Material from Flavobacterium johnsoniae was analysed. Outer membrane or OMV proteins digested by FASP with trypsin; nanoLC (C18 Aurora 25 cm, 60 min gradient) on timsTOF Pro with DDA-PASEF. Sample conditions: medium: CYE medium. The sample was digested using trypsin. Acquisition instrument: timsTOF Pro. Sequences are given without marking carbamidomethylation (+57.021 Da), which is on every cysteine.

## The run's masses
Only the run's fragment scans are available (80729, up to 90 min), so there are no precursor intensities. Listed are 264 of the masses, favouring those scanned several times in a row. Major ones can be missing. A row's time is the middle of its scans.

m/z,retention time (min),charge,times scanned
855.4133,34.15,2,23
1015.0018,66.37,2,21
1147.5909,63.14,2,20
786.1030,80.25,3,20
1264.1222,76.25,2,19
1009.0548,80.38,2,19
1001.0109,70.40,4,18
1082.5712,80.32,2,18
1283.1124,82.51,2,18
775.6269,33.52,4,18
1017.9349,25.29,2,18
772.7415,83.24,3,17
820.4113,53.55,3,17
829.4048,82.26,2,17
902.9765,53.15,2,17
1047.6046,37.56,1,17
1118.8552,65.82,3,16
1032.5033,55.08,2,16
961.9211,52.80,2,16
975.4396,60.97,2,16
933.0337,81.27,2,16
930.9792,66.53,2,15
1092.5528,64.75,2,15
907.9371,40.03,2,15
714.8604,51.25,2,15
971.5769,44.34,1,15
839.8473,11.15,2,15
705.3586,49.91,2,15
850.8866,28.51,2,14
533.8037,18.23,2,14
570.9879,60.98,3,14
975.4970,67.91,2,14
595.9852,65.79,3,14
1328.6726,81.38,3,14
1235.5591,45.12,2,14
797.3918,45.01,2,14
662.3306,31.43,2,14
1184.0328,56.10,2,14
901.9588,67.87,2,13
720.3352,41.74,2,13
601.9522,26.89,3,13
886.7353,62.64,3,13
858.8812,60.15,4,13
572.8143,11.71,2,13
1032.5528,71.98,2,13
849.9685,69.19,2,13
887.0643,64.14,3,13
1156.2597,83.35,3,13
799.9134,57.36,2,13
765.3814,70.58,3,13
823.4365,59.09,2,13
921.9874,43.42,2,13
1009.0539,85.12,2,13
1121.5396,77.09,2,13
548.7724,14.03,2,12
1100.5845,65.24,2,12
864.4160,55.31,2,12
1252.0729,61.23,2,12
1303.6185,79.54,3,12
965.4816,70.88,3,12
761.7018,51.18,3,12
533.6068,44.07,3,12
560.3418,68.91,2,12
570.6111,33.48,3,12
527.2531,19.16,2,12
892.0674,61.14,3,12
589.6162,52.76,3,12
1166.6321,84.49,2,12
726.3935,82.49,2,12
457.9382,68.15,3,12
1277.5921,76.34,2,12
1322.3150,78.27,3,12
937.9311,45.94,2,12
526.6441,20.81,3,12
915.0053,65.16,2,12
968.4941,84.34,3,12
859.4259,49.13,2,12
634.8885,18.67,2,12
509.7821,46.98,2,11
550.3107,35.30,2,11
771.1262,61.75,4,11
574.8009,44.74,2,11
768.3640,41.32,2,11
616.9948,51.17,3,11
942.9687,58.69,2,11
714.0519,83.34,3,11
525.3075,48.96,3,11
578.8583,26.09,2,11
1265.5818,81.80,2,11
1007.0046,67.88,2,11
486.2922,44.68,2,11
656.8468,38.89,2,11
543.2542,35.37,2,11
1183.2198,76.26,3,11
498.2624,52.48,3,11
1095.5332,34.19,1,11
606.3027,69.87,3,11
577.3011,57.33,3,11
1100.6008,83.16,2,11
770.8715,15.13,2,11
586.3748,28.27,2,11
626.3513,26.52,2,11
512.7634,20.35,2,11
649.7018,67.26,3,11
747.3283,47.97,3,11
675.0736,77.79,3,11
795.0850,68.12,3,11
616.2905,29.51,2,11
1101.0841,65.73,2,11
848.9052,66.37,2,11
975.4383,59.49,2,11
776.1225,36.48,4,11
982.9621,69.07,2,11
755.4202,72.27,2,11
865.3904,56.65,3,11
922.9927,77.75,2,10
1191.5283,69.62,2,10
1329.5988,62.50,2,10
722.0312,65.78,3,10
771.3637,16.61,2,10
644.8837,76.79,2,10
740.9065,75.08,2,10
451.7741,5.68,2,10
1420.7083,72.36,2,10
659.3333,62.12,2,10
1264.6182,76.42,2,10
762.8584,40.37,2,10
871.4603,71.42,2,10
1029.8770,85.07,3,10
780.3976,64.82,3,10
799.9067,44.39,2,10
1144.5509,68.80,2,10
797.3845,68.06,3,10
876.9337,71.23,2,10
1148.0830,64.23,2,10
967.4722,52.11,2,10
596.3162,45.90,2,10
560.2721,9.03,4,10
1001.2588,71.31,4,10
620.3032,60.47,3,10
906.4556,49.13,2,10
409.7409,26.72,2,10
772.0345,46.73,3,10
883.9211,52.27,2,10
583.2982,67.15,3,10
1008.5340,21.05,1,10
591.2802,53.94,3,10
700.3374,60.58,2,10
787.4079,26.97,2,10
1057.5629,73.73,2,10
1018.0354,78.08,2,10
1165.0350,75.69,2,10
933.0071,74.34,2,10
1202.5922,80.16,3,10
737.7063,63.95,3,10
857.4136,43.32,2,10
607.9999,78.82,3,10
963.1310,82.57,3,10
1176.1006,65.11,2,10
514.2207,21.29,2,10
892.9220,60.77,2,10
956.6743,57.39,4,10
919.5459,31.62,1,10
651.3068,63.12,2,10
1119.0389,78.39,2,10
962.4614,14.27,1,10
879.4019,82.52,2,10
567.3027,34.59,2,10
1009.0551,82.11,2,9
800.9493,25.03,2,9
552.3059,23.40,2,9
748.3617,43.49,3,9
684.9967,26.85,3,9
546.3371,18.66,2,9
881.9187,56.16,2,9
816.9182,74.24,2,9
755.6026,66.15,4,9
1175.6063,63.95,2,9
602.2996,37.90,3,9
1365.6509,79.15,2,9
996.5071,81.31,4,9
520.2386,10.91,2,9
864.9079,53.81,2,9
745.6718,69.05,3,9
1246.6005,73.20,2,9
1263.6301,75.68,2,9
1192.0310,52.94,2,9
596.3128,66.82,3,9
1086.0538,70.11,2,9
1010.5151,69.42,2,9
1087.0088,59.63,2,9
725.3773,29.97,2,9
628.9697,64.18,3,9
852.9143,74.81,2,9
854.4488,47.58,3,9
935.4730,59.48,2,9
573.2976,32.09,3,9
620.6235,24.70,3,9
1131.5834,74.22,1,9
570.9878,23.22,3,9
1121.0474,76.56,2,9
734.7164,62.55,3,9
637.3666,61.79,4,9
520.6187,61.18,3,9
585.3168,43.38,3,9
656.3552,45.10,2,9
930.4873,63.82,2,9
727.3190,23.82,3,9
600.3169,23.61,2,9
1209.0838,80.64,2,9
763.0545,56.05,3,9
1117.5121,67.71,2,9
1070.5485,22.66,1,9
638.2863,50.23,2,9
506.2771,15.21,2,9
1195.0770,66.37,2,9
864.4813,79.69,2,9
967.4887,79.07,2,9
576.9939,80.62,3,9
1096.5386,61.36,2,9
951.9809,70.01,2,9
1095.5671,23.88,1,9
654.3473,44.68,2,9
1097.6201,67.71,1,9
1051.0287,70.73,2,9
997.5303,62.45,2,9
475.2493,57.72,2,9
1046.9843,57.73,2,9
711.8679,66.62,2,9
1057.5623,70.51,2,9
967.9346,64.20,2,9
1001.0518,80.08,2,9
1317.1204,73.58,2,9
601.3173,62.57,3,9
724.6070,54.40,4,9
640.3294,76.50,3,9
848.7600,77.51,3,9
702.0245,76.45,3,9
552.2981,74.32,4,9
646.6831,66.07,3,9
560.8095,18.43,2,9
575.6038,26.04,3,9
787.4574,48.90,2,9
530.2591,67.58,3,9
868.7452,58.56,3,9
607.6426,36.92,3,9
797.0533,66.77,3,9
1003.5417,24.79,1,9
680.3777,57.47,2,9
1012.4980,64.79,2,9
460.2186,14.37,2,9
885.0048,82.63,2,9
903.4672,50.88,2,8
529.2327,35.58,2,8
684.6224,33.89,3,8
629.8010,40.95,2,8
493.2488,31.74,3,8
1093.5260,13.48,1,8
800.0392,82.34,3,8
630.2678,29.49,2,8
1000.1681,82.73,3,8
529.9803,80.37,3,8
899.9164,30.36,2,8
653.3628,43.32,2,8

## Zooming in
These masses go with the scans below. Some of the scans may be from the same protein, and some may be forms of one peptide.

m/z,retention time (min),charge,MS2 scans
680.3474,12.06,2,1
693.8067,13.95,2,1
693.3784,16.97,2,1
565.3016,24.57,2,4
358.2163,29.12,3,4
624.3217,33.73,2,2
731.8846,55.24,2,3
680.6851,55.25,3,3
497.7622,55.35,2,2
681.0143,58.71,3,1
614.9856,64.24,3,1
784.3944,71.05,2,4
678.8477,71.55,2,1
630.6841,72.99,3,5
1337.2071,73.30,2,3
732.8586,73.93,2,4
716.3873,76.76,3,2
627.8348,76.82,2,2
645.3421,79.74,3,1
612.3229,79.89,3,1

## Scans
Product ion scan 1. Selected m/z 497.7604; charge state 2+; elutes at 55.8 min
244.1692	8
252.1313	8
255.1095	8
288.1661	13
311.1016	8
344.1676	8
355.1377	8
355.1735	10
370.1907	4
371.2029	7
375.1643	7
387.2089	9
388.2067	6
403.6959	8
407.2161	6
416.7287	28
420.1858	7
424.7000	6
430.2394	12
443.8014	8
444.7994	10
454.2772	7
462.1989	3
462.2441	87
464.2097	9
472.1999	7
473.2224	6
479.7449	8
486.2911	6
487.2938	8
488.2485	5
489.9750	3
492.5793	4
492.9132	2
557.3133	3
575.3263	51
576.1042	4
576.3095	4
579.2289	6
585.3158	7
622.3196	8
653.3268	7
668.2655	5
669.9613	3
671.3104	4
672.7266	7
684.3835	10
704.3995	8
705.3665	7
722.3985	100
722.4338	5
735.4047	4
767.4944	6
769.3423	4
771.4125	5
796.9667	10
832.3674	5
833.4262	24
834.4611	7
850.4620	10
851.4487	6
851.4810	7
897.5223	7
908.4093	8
Ranking: {"GSQFLTWR": 0.98}
Matched peaks: [(255.1095, "b3-H2O"), (288.1661, "y4^2+"), (344.1676, "y2-NH3"), (416.7287, "y6-H2O^2+"), (420.1858, "b4"), (462.2441, "y3"), (557.3133, "y4-H2O"), (575.3263, "y4"), (704.3995, "y5-H2O"), (705.3665, "y5-NH3"), (722.3985, "y5"), (833.4262, "y6-NH3"), (850.4620, "y6")]

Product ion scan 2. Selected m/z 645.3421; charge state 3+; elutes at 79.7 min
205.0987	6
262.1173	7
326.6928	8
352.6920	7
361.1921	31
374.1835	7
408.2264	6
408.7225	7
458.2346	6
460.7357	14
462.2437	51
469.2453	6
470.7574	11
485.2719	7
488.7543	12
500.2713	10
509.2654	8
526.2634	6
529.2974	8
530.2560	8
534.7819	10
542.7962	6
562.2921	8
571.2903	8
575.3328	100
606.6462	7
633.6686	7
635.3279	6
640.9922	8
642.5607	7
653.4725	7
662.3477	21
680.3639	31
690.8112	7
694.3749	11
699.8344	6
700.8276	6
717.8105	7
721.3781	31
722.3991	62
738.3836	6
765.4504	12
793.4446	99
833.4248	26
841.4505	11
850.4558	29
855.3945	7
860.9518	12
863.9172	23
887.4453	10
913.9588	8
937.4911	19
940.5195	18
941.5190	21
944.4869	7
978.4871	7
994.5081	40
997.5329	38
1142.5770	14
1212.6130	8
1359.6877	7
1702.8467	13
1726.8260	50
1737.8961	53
Relative to scan 1, this peptide measures about 939.50 Da heavier. The peaks in common include that scan's y3, y4, y5 and y6. Shifted by that mass: that scan's b4 to 1359.6877 (b13 here).
Ranking: {"VPPPTTSLFGSQFLTWR": 0.99}
Matched peaks: [(205.0987, "FG internal"), (352.6920, "y5-H2O^2+"), (361.1921, "y2"), (460.7357, "y7-NH3^2+"), (462.2437, "y3"), (469.2453, "y7^2+"), (488.7543, "y8-H2O^2+"), (500.2713, "PTTSL internal"), (562.2921, "y9-H2O^2+"), (571.2903, "y9^2+"), (575.3328, "y4"), (662.3477, "b7-H2O"), (680.3639, "b7"), (722.3991, "y5"), (765.4504, "a8"), (793.4446, "b8"), (833.4248, "y6-NH3"), (850.4558, "y6"), (860.9518, "y15-NH3^2+"), (937.4911, "y7"), (940.5195, "b9"), (941.5190, "b9 13C"), (994.5081, "y8"), (997.5329, "b10"), (1212.6130, "b12"), (1359.6877, "b13"), (1737.8961, "y15")]

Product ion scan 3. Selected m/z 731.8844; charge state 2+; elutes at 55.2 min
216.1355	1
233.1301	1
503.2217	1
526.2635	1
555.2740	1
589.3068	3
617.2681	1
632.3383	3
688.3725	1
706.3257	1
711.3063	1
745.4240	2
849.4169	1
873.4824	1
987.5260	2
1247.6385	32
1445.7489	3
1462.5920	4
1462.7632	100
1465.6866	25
Ranking: {"SKPYNQISEQLR": 0.99}
Matched peaks: [(216.1355, "b2"), (632.3383, "y5"), (688.3725, "y11^2+"), (745.4240, "y6"), (873.4824, "y7"), (987.5260, "y8"), (1247.6385, "y10"), (1462.7632, "precursor")]

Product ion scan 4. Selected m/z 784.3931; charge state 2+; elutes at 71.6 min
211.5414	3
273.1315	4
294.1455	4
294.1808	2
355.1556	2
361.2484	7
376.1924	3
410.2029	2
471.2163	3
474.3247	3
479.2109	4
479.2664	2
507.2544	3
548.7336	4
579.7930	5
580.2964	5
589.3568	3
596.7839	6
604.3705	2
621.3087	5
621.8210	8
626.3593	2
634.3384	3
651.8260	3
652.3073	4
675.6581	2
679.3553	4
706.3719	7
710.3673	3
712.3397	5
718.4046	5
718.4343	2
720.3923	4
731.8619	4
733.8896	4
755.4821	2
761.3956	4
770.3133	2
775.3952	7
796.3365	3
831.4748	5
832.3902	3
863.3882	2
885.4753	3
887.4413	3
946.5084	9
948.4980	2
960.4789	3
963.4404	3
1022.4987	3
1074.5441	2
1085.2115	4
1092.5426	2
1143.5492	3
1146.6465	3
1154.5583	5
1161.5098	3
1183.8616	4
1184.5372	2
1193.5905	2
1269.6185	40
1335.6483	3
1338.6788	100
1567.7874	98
Ranking: {"TGAPT[Dehydrated]PDDLDELLTK": 0.85}
Matched peaks: [(361.2484, "y3"), (410.2029, "b5"), (474.3247, "y4"), (507.2544, "b6"), (579.7930, "y10^2+"), (580.2964, "y10^2+ 13C"), (621.3087, "y11^2+"), (718.4046, "y6"), (775.3952, "precursor-H2O^2+"), (831.4748, "y7"), (832.3902, "b9-H2O"), (946.5084, "y8"), (1338.6788, "y12"), (1567.7874, "precursor")]

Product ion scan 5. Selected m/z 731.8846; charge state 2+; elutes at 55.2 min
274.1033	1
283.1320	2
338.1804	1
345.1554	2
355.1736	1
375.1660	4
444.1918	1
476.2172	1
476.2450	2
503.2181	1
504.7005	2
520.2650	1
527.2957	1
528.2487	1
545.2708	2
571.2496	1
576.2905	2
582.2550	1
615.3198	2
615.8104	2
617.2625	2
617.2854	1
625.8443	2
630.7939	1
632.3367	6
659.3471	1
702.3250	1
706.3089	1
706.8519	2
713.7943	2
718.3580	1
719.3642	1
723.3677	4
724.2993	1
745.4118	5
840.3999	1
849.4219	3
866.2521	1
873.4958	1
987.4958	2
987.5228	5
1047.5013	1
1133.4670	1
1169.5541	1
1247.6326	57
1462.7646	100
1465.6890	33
The same precursor as scan 3 and at about the same time. The peaks in common include that scan's y5, y6, y7, y8 and y10.
Ranking: {"SKPYNQISEQLR": 0.99}
Matched peaks: [(375.1660, "PYN internal"), (476.2450, "b4"), (527.2957, "y4-H2O"), (615.3198, "y5-NH3"), (615.8104, "y10-NH3^2+"), (632.3367, "y5"), (718.3580, "b6"), (723.3677, "precursor-NH3^2+"), (745.4118, "y6"), (873.4958, "y7"), (987.5228, "y8"), (1047.5013, "b9"), (1247.6326, "y10"), (1462.7646, "precursor")]

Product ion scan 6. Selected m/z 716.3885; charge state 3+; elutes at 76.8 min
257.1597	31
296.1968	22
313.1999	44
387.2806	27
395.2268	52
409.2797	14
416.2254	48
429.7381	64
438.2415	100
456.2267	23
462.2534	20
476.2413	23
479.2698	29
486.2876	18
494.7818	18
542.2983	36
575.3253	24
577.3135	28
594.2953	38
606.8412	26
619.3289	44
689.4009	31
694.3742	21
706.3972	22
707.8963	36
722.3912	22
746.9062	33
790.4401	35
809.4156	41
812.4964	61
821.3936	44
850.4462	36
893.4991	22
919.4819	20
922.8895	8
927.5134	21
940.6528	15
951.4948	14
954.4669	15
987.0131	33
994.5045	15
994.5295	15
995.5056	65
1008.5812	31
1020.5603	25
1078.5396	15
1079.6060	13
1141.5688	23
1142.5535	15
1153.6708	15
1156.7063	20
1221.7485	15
Against scan 2, the neutral mass is about 213.14 Da heavier. Recurring here: that scan's y3, y4, y5, y6 and y8. Moved by the same mass: that scan's b7 to 893.4991 (b9 here).
Ranking: {"RGVPPPTTSLFGSQFLTWR": 0.99}
Matched peaks: [(313.1999, "b3"), (438.2415, "b9-H2O^2+"), (462.2534, "y3"), (494.7818, "b10-H2O^2+"), (575.3253, "y4"), (577.3135, "b11^2+"), (619.3289, "y10-NH3^2+"), (722.3912, "y5"), (850.4462, "y6"), (893.4991, "b9"), (919.4819, "y7-H2O"), (987.0131, "b18^2+"), (994.5045, "y8"), (1141.5688, "y9")]

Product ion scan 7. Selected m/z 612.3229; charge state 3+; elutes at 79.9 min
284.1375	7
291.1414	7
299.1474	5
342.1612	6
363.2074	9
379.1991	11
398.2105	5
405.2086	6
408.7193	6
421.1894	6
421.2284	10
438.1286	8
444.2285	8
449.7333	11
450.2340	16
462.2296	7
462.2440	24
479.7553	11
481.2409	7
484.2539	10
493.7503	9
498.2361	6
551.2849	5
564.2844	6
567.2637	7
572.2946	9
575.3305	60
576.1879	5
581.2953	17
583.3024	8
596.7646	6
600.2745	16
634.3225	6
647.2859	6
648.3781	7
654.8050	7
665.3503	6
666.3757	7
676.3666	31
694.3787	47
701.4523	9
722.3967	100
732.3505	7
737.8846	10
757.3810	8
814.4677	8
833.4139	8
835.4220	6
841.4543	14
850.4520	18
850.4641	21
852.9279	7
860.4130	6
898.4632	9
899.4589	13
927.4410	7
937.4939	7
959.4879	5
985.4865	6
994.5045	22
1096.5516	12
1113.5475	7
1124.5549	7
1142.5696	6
Compared with scan 2, the neutral mass is about 99.06 Da lighter. The peaks in common include that scan's y3, y4, y5, y6, y7 and y8. Moved by the same mass: scan 2's b7 to 581.2953 (b6 here), b8 to 694.3787 (b7 here), b9 to 841.4543 (b8 here), b10 to 898.4632 (b9 here), b12 to 1113.5475 (b11 here).
Ranking: {"PPPTTSLFGSQFLTWR": 0.99}
Matched peaks: [(405.2086, "SLFG internal"), (444.2285, "y3-H2O"), (462.2440, "y3"), (575.3305, "y4"), (581.2953, "b6"), (666.3757, "a7"), (676.3666, "b7-H2O"), (694.3787, "b7"), (722.3967, "y5"), (833.4139, "y6-NH3"), (841.4543, "b8"), (850.4520, "y6"), (898.4632, "b9"), (937.4939, "y7"), (985.4865, "b10"), (994.5045, "y8"), (1096.5516, "b11-NH3"), (1113.5475, "b11"), (1124.5549, "y9-NH3")]

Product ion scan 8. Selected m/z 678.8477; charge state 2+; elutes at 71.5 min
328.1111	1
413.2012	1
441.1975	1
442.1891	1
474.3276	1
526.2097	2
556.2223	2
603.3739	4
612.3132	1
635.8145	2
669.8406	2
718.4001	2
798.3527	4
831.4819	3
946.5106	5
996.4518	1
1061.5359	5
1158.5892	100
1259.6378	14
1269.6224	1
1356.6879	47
Relative to scan 4, the neutral mass is about 211.09 Da lighter. Recurring here: scan 4's y4, y6, y7 and y8.
Ranking: {"PTPDDLDELLTK": 0.99}
Matched peaks: [(328.1111, "PDD internal"), (441.1975, "PDDL internal"), (474.3276, "y4"), (526.2097, "b5"), (556.2223, "PDDLD internal"), (603.3739, "y5"), (669.8406, "precursor-H2O^2+"), (718.4001, "y6"), (831.4819, "y7"), (946.5106, "y8"), (996.4518, "b9"), (1061.5359, "y9"), (1158.5892, "y10"), (1259.6378, "y11"), (1356.6879, "precursor")]

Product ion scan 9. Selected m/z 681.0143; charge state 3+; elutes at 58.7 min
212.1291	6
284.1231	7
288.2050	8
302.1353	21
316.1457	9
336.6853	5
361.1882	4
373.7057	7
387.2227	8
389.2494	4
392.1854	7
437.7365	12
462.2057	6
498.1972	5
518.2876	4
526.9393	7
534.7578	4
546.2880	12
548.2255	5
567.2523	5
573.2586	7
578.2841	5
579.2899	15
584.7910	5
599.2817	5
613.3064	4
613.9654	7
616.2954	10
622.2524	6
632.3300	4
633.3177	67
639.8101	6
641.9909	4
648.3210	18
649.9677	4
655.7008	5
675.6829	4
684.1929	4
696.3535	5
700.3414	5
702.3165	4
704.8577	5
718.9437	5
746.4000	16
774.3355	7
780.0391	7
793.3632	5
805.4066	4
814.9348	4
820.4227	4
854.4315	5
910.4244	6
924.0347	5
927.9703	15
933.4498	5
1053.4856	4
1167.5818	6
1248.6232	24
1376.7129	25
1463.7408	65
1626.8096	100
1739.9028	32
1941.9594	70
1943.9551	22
Ranking: {"VSDLYSKPYNQISEQ[Deamidated]LR": 0.98}
Matched peaks: [(284.1231, "b3-H2O"), (288.2050, "y2"), (302.1353, "b3"), (373.7057, "y6^2+"), (392.1854, "DLY internal"), (437.7365, "y7^2+"), (546.2880, "y4"), (578.2841, "b5"), (616.2954, "y5-NH3"), (633.3177, "y5"), (639.8101, "b11-NH3^2+"), (648.3210, "b11^2+"), (696.3535, "b12-NH3^2+"), (704.8577, "b12^2+"), (746.4000, "y6"), (805.4066, "y13-NH3^2+"), (927.9703, "y15^2+"), (1167.5818, "b10"), (1248.6232, "y10"), (1376.7129, "y11"), (1463.7408, "y12"), (1626.8096, "y13"), (1739.9028, "y14"), (1941.9594, "y16")]

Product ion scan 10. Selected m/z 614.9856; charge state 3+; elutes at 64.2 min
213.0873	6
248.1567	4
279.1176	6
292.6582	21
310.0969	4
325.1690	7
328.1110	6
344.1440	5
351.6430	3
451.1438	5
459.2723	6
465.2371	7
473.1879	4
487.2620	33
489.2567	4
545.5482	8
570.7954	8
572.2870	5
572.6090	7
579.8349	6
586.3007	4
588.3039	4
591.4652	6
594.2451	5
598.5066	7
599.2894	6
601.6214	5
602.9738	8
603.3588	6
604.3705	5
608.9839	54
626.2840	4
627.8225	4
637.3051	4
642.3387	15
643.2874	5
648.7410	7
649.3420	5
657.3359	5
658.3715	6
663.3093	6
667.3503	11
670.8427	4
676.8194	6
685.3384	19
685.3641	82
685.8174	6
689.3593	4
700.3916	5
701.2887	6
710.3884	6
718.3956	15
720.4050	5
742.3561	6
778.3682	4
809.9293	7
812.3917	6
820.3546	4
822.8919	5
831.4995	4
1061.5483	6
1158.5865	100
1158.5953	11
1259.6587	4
Compared with scan 8, this peptide measures about 486.25 Da heavier. Recurring here: that scan's y6, y9, y10 and y11.
Ranking: {"TRTGAPTPDDLDELLTK": 0.90}
Matched peaks: [(213.0873, "PD internal"), (248.1567, "y2"), (292.6582, "b6^2+"), (328.1110, "PDD internal"), (344.1440, "DDL internal"), (465.2371, "y8-NH3^2+"), (473.1879, "DLDE internal"), (487.2620, "b5"), (570.7954, "y10-H2O^2+"), (608.9839, "precursor-H2O^3+"), (667.3503, "b7-H2O"), (685.3641, "b7"), (700.3916, "y6-H2O"), (718.3956, "y6"), (1061.5483, "y9"), (1158.5865, "y10"), (1259.6587, "y11")]

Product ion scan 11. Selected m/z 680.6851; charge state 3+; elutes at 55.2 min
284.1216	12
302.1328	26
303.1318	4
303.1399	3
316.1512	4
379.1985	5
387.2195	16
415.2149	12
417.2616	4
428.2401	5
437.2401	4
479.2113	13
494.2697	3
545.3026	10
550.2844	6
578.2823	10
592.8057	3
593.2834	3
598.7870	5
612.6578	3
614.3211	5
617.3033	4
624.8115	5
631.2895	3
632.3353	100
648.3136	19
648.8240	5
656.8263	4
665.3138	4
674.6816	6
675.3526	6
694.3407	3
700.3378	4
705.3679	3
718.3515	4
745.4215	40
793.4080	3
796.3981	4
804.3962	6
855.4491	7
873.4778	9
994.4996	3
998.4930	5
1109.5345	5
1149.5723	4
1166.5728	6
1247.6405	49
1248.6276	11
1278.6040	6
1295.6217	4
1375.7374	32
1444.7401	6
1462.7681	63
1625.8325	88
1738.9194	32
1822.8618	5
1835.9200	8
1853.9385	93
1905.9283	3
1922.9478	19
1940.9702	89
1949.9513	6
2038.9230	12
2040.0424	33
Compared with scan 9, the neutral mass is about 0.99 Da lighter. Shared peaks include scan 9's b3, b5 and b11^2+. Moved by the same mass, divided by the ion's charge: that scan's y4 to 545.3026, y5 to 632.3353, y6 to 745.4215, y7^2+ to 437.2401, y10 to 1247.6405.
Ranking: {"VSDLYSKPYNQISEQLR": 0.99}
Matched peaks: [(284.1216, "b3-H2O"), (302.1328, "b3"), (316.1512, "SDL internal"), (379.1985, "YSK internal"), (415.2149, "b4"), (428.2401, "y7-H2O^2+"), (437.2401, "y7^2+"), (479.2113, "SDLY internal"), (494.2697, "y8^2+"), (545.3026, "y4"), (550.2844, "a5"), (578.2823, "b5"), (614.3211, "y5-H2O"), (632.3353, "y5"), (648.3136, "b11^2+"), (665.3138, "b6"), (674.6816, "precursor-H2O^3+"), (745.4215, "y6"), (793.4080, "b7"), (804.3962, "b14-NH3^2+"), (873.4778, "y7"), (1149.5723, "b10-H2O"), (1247.6405, "y10"), (1278.6040, "b11-NH3"), (1295.6217, "b11"), (1375.7374, "y11"), (1444.7401, "y12-H2O"), (1462.7681, "y12"), (1625.8325, "y13"), (1738.9194, "y14"), (1835.9200, "y15-H2O"), (1853.9385, "y15"), (1922.9478, "y16-H2O"), (1940.9702, "y16"), (2040.0424, "precursor")]

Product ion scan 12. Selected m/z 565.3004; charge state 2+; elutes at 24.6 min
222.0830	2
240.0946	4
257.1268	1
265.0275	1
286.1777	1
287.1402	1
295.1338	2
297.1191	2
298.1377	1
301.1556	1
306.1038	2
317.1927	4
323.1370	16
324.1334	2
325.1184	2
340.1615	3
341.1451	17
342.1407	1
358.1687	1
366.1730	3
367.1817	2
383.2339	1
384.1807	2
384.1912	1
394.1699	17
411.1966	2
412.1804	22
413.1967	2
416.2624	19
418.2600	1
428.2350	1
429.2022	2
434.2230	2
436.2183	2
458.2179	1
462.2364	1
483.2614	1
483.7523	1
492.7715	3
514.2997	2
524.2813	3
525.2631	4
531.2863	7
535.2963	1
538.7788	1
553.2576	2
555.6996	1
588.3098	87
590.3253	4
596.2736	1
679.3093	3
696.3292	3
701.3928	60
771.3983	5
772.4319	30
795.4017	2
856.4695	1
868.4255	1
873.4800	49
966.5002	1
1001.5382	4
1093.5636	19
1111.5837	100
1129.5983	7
Ranking: {"QQTALGDVAAR": 0.99}
Matched peaks: [(240.0946, "b2-NH3"), (257.1268, "b2"), (286.1777, "TAL internal"), (317.1927, "y3"), (340.1615, "b3-H2O"), (341.1451, "b3-NH3"), (358.1687, "b3"), (411.1966, "b4-H2O"), (412.1804, "b4-NH3"), (416.2624, "y4"), (428.2350, "y9-H2O^2+"), (524.2813, "b5-H2O"), (525.2631, "b5-NH3"), (531.2863, "y5"), (588.3098, "y6"), (696.3292, "b7-H2O"), (701.3928, "y7"), (772.4319, "y8"), (795.4017, "b8-H2O"), (873.4800, "y9"), (1001.5382, "y10"), (1129.5983, "precursor")]

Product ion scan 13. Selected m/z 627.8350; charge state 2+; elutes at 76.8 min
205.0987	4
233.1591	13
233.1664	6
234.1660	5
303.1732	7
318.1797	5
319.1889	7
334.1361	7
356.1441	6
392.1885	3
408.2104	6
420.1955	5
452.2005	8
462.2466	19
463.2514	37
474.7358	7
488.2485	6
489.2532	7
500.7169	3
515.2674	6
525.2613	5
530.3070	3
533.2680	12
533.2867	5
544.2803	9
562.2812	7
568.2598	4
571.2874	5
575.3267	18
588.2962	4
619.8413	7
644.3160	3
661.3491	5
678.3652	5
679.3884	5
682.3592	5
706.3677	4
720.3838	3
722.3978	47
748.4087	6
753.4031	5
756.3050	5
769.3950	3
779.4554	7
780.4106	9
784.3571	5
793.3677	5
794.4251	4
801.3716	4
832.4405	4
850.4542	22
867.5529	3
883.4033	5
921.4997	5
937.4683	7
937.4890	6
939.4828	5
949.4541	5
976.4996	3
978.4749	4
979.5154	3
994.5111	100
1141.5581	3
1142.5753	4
Against scan 1, this peptide measures about 260.15 Da heavier. Recurring here: that scan's y3, y4, y5 and y6.
Ranking: {"LFGSQFLTWR": 0.99}
Matched peaks: [(233.1664, "a2"), (318.1797, "b3"), (462.2466, "y3"), (489.2532, "y8-NH3^2+"), (515.2674, "b5-H2O"), (533.2680, "b5"), (562.2812, "y9-H2O^2+"), (571.2874, "y9^2+"), (575.3267, "y4"), (722.3978, "y5"), (832.4405, "y6-H2O"), (850.4542, "y6"), (937.4890, "y7"), (976.4996, "y8-H2O"), (994.5111, "y8"), (1141.5581, "y9")]

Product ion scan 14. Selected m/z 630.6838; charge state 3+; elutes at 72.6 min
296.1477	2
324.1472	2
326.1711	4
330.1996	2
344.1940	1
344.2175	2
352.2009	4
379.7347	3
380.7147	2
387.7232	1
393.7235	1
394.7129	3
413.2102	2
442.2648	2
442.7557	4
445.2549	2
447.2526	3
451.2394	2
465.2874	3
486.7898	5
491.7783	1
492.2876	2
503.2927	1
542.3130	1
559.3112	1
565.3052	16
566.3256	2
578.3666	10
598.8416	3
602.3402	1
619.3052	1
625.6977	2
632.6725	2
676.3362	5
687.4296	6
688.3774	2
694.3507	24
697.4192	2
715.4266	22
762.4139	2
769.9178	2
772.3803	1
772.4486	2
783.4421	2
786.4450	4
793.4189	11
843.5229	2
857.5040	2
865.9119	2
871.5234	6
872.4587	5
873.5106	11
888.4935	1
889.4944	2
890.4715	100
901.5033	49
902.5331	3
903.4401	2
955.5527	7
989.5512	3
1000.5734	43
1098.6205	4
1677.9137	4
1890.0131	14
Ranking: {"LTHLLHWVPVESGVFR": 0.99}
Matched peaks: [(296.1477, "HW-CO internal"), (324.1472, "HW internal"), (326.1711, "PVE internal"), (352.2009, "b3"), (465.2874, "b4"), (491.7783, "b8-H2O^2+"), (565.3052, "y5"), (578.3666, "b5"), (598.8416, "b10^2+"), (676.3362, "y6-H2O"), (687.4296, "a6"), (694.3507, "y6"), (697.4192, "b6-H2O"), (715.4266, "b6"), (769.9178, "y13^2+"), (793.4189, "y7"), (872.4587, "y8-H2O"), (873.5106, "a7"), (890.4715, "y8"), (901.5033, "b7"), (989.5512, "y9"), (1000.5734, "b8")]

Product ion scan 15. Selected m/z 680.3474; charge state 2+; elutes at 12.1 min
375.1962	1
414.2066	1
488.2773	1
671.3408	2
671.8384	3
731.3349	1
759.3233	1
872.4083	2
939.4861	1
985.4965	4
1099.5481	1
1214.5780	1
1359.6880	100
Ranking: {"ERQESELINNK": 0.90}
Matched peaks: [(375.1962, "y3"), (414.2066, "b3"), (488.2773, "y4"), (671.3408, "precursor-H2O^2+"), (671.8384, "precursor-NH3^2+"), (759.3233, "b6"), (872.4083, "b7"), (985.4965, "b8"), (1099.5481, "b9"), (1359.6880, "precursor")]

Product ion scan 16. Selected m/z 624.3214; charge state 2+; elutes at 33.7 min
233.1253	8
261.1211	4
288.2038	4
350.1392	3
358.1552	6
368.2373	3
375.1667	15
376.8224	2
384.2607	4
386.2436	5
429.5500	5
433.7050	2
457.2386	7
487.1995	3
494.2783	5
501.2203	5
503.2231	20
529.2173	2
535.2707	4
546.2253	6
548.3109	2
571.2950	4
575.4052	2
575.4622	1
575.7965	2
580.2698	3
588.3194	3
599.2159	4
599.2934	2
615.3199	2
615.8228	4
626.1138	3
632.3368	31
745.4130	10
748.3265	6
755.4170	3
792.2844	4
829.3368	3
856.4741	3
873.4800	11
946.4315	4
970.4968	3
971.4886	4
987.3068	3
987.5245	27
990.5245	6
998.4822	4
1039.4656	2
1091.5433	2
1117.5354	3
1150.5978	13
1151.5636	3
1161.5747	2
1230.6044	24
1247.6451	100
Compared with scan 3, this peptide measures about 215.13 Da lighter. Recurring here: scan 3's y5, y6, y7 and y8.
Ranking: {"PYNQISEQLR": 0.99}
Matched peaks: [(233.1253, "a2"), (261.1211, "b2"), (288.2038, "y2"), (375.1667, "b3"), (503.2231, "b4"), (575.7965, "y9^2+"), (615.3199, "precursor-H2O^2+"), (632.3368, "y5"), (745.4130, "y6"), (873.4800, "y7"), (970.4968, "y8-NH3"), (987.5245, "y8"), (1150.5978, "y9"), (1247.6451, "precursor")]

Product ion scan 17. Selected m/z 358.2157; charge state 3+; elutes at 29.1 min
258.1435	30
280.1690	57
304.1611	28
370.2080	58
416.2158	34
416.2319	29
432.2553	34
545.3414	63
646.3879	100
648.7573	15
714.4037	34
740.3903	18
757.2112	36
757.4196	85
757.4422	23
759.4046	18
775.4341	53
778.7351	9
Ranking: {"LAIETIKER": 0.99}
Matched peaks: [(258.1435, "KE internal"), (304.1611, "y2"), (432.2553, "y3"), (545.3414, "y4"), (646.3879, "y5"), (757.4196, "y6-H2O"), (775.4341, "y6")]

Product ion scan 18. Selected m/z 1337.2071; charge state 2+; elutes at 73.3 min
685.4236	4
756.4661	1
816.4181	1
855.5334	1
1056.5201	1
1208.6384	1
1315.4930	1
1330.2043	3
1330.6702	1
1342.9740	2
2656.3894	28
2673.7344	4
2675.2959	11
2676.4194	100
Ranking: {"QESELINNKDYGLLSNVAPSQIIK": 0.60}
Matched peaks: [(685.4236, "y6"), (756.4661, "y7"), (855.5334, "y8"), (1056.5201, "b9"), (1208.6384, "y22^2+")]

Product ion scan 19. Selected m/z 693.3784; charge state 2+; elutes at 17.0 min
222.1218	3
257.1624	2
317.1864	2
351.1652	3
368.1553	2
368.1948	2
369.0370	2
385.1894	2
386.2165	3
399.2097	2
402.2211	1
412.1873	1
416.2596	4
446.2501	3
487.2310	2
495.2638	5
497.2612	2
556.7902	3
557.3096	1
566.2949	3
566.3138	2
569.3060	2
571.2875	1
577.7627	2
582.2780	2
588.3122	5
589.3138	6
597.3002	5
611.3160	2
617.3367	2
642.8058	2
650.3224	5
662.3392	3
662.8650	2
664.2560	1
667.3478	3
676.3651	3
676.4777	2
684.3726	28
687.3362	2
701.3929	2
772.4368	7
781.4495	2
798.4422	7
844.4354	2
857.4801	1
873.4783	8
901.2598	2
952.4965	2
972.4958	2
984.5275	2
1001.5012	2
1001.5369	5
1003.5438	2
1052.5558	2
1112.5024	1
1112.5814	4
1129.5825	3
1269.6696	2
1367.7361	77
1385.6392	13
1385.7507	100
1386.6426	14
Compared with scan 12, this peptide measures about 256.16 Da heavier. Recurring here: that scan's y4, y6, y7, y8, y9 and y10.
Ranking: {"QKQQTALGDVAAR": 0.99}
Matched peaks: [(257.1624, "b2"), (368.1948, "b3-NH3"), (416.2596, "y4"), (495.2638, "b4-H2O"), (556.7902, "y11-NH3^2+"), (571.2875, "y6-NH3"), (588.3122, "y6"), (597.3002, "b5-NH3"), (667.3478, "b6-H2O"), (684.3726, "precursor-H2O^2+"), (701.3929, "y7"), (772.4368, "y8"), (798.4422, "b7"), (873.4783, "y9"), (952.4965, "b9-H2O"), (984.5275, "y10-NH3"), (1001.5369, "y10"), (1052.5558, "b10-NH3"), (1112.5814, "y11-NH3"), (1129.5825, "y11"), (1385.7507, "precursor")]

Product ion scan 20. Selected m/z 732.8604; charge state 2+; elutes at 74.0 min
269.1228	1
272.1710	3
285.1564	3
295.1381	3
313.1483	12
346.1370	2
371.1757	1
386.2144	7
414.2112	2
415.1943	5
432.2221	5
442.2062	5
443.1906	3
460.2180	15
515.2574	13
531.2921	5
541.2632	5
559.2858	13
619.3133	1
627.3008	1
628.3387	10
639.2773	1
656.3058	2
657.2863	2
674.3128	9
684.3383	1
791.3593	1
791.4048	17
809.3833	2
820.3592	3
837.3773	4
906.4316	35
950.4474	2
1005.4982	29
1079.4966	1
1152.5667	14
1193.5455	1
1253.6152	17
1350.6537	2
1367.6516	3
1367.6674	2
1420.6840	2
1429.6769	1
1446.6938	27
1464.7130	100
Ranking: {"PNTFVDYIENPR": 0.99}
Matched peaks: [(272.1710, "y2"), (285.1564, "a3"), (295.1381, "b3-H2O"), (313.1483, "b3"), (386.2144, "y3"), (432.2221, "a4"), (442.2062, "b4-H2O"), (443.1906, "b4-NH3"), (460.2180, "b4"), (515.2574, "y4"), (531.2921, "a5"), (559.2858, "b5"), (628.3387, "y5"), (656.3058, "b6-H2O"), (657.2863, "b6-NH3"), (674.3128, "b6"), (684.3383, "y11^2+"), (791.4048, "y6"), (809.3833, "a7"), (820.3592, "b7-NH3"), (837.3773, "b7"), (906.4316, "y7"), (1005.4982, "y8"), (1079.4966, "b9"), (1152.5667, "y9"), (1193.5455, "b10"), (1253.6152, "y10"), (1367.6516, "y11"), (1464.7130, "precursor")]

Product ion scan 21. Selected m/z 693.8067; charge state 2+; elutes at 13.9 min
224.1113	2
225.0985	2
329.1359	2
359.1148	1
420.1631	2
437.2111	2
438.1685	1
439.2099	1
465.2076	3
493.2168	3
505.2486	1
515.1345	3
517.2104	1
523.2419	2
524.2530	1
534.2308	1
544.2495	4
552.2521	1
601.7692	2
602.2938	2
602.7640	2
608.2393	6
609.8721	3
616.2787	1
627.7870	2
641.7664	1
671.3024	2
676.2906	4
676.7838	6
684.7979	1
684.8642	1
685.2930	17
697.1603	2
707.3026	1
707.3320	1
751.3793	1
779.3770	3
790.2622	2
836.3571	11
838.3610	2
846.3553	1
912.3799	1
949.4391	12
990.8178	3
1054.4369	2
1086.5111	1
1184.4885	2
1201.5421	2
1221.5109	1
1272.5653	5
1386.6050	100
Ranking: {"NAN[Deamidated]HIEVDCSAR": 0.95}
Matched peaks: [(420.1631, "b4-H2O"), (437.2111, "AN[Deamidated]HI internal"), (438.1685, "b4"), (493.2168, "y4"), (534.2308, "b5-NH3"), (608.2393, "y5"), (627.7870, "y11-H2O^2+"), (684.7979, "precursor-H2O^2+"), (685.2930, "precursor-NH3^2+"), (707.3026, "y6"), (779.3770, "b7"), (836.3571, "y7"), (949.4391, "y8"), (1054.4369, "b9"), (1086.5111, "y9"), (1184.4885, "y10-NH3"), (1201.5421, "y10"), (1272.5653, "y11"), (1386.6050, "precursor")]

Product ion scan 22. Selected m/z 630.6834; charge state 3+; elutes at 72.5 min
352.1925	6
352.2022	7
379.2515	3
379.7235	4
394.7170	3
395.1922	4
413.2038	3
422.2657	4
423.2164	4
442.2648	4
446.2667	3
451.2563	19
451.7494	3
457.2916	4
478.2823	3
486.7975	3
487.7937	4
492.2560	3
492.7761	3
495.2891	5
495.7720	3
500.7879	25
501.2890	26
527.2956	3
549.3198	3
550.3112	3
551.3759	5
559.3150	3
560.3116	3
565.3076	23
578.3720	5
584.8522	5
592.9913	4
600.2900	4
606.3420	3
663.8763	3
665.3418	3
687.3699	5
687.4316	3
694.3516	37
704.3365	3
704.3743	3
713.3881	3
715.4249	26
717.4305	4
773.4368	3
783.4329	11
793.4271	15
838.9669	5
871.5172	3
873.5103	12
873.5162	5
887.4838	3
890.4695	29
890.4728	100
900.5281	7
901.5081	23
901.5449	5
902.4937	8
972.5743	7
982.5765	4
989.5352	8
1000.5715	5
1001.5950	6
Same precursor as scan 14 and at about the same time. Shared peaks include scan 14's b6, b7, b8, y5, y6, y7, y8 and y9.
Ranking: {"LTHLLHWVPVESGVFR": 0.99}
Matched peaks: [(352.2022, "b3"), (413.2038, "PVES internal"), (423.2164, "HWV internal"), (451.2563, "b7^2+"), (478.2823, "y4"), (500.7879, "b8^2+"), (501.2890, "b8^2+ 13C"), (549.3198, "b9^2+"), (550.3112, "LLHW internal"), (565.3076, "y5"), (578.3720, "b5"), (592.9913, "y15^3+"), (687.4316, "a6"), (694.3516, "y6"), (704.3743, "y12-H2O^2+"), (713.3881, "y12^2+"), (715.4249, "b6"), (793.4271, "y7"), (873.5103, "a7"), (890.4728, "y8"), (901.5081, "b7"), (972.5743, "a8"), (982.5765, "b8-H2O"), (989.5352, "y9"), (1000.5715, "b8")]

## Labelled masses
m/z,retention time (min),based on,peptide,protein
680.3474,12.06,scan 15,ERQESELINNK,Type 2A encapsulin shell protein SrpI-like domain-containing protein (A0A1M5IPY1)
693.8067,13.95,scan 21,NAN[Deamidated]HIEVDCSAR,Type 2A encapsulin shell protein SrpI-like domain-containing protein (A0A1M5IPY1)
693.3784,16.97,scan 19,QKQQTALGDVAAR,Type 2A encapsulin shell protein SrpI-like domain-containing protein (A0A1M5IPY1)
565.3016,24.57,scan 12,QQTALGDVAAR,Type 2A encapsulin shell protein SrpI-like domain-containing protein (A0A1M5IPY1)
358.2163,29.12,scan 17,LAIETIKER,Type 2A encapsulin shell protein SrpI-like domain-containing protein (A0A1M5IPY1)
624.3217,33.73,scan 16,PYNQISEQLR,Type 2A encapsulin shell protein SrpI-like domain-containing protein (A0A1M5IPY1)
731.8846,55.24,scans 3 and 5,SKPYNQISEQLR,Type 2A encapsulin shell protein SrpI-like domain-containing protein (A0A1M5IPY1)
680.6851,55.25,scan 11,VSDLYSKPYNQISEQLR,Type 2A encapsulin shell protein SrpI-like domain-containing protein (A0A1M5IPY1)
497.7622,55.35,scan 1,GSQFLTWR,Type 2A encapsulin shell protein SrpI-like domain-containing protein (A0A1M5IPY1)
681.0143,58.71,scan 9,VSDLYSKPYNQISEQ[Deamidated]LR,Type 2A encapsulin shell protein SrpI-like domain-containing protein (A0A1M5IPY1)
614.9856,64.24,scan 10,TRTGAPTPDDLDELLTK,Type 2A encapsulin shell protein SrpI-like domain-containing protein (A0A1M5IPY1)
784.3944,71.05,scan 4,TGAPT[Dehydrated]PDDLDELLTK,Type 2A encapsulin shell protein SrpI-like domain-containing protein (A0A1M5IPY1)
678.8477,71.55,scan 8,PTPDDLDELLTK,Type 2A encapsulin shell protein SrpI-like domain-containing protein (A0A1M5IPY1)
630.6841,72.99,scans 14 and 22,LTHLLHWVPVESGVFR,Type 2A encapsulin shell protein SrpI-like domain-containing protein (A0A1M5IPY1)
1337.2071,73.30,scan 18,QESELINNKDYGLLSNVAPSQIIK (uncertain),"Type 2A encapsulin shell protein SrpI-like domain-containing protein (A0A1M5IPY1), if the peptide is right"
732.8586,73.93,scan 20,PNTFVDYIENPR,Type 2A encapsulin shell protein SrpI-like domain-containing protein (A0A1M5IPY1)
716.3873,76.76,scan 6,RGVPPPTTSLFGSQFLTWR,Type 2A encapsulin shell protein SrpI-like domain-containing protein (A0A1M5IPY1)
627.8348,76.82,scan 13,LFGSQFLTWR,Type 2A encapsulin shell protein SrpI-like domain-containing protein (A0A1M5IPY1)
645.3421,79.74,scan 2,VPPPTTSLFGSQFLTWR,Type 2A encapsulin shell protein SrpI-like domain-containing protein (A0A1M5IPY1)
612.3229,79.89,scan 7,PPPTTSLFGSQFLTWR,Type 2A encapsulin shell protein SrpI-like domain-containing protein (A0A1M5IPY1)

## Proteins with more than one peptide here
- Scans 1, 2, 3, 4, 5, 6, 7, 8, 9, 10, 11, 12, 13, 14, 15, 16, 17, 19, 20, 21 and 22: 18 peptides of Type 2A encapsulin shell protein SrpI-like domain-containing protein (SAMN05444388_102184, A0A1M5IPY1). These scans cover residues 5-17, 37-52, 58-69, 75-86, 103-137, 153-169 and 194-212 of its 306 residues. Scan 18 may belong here too.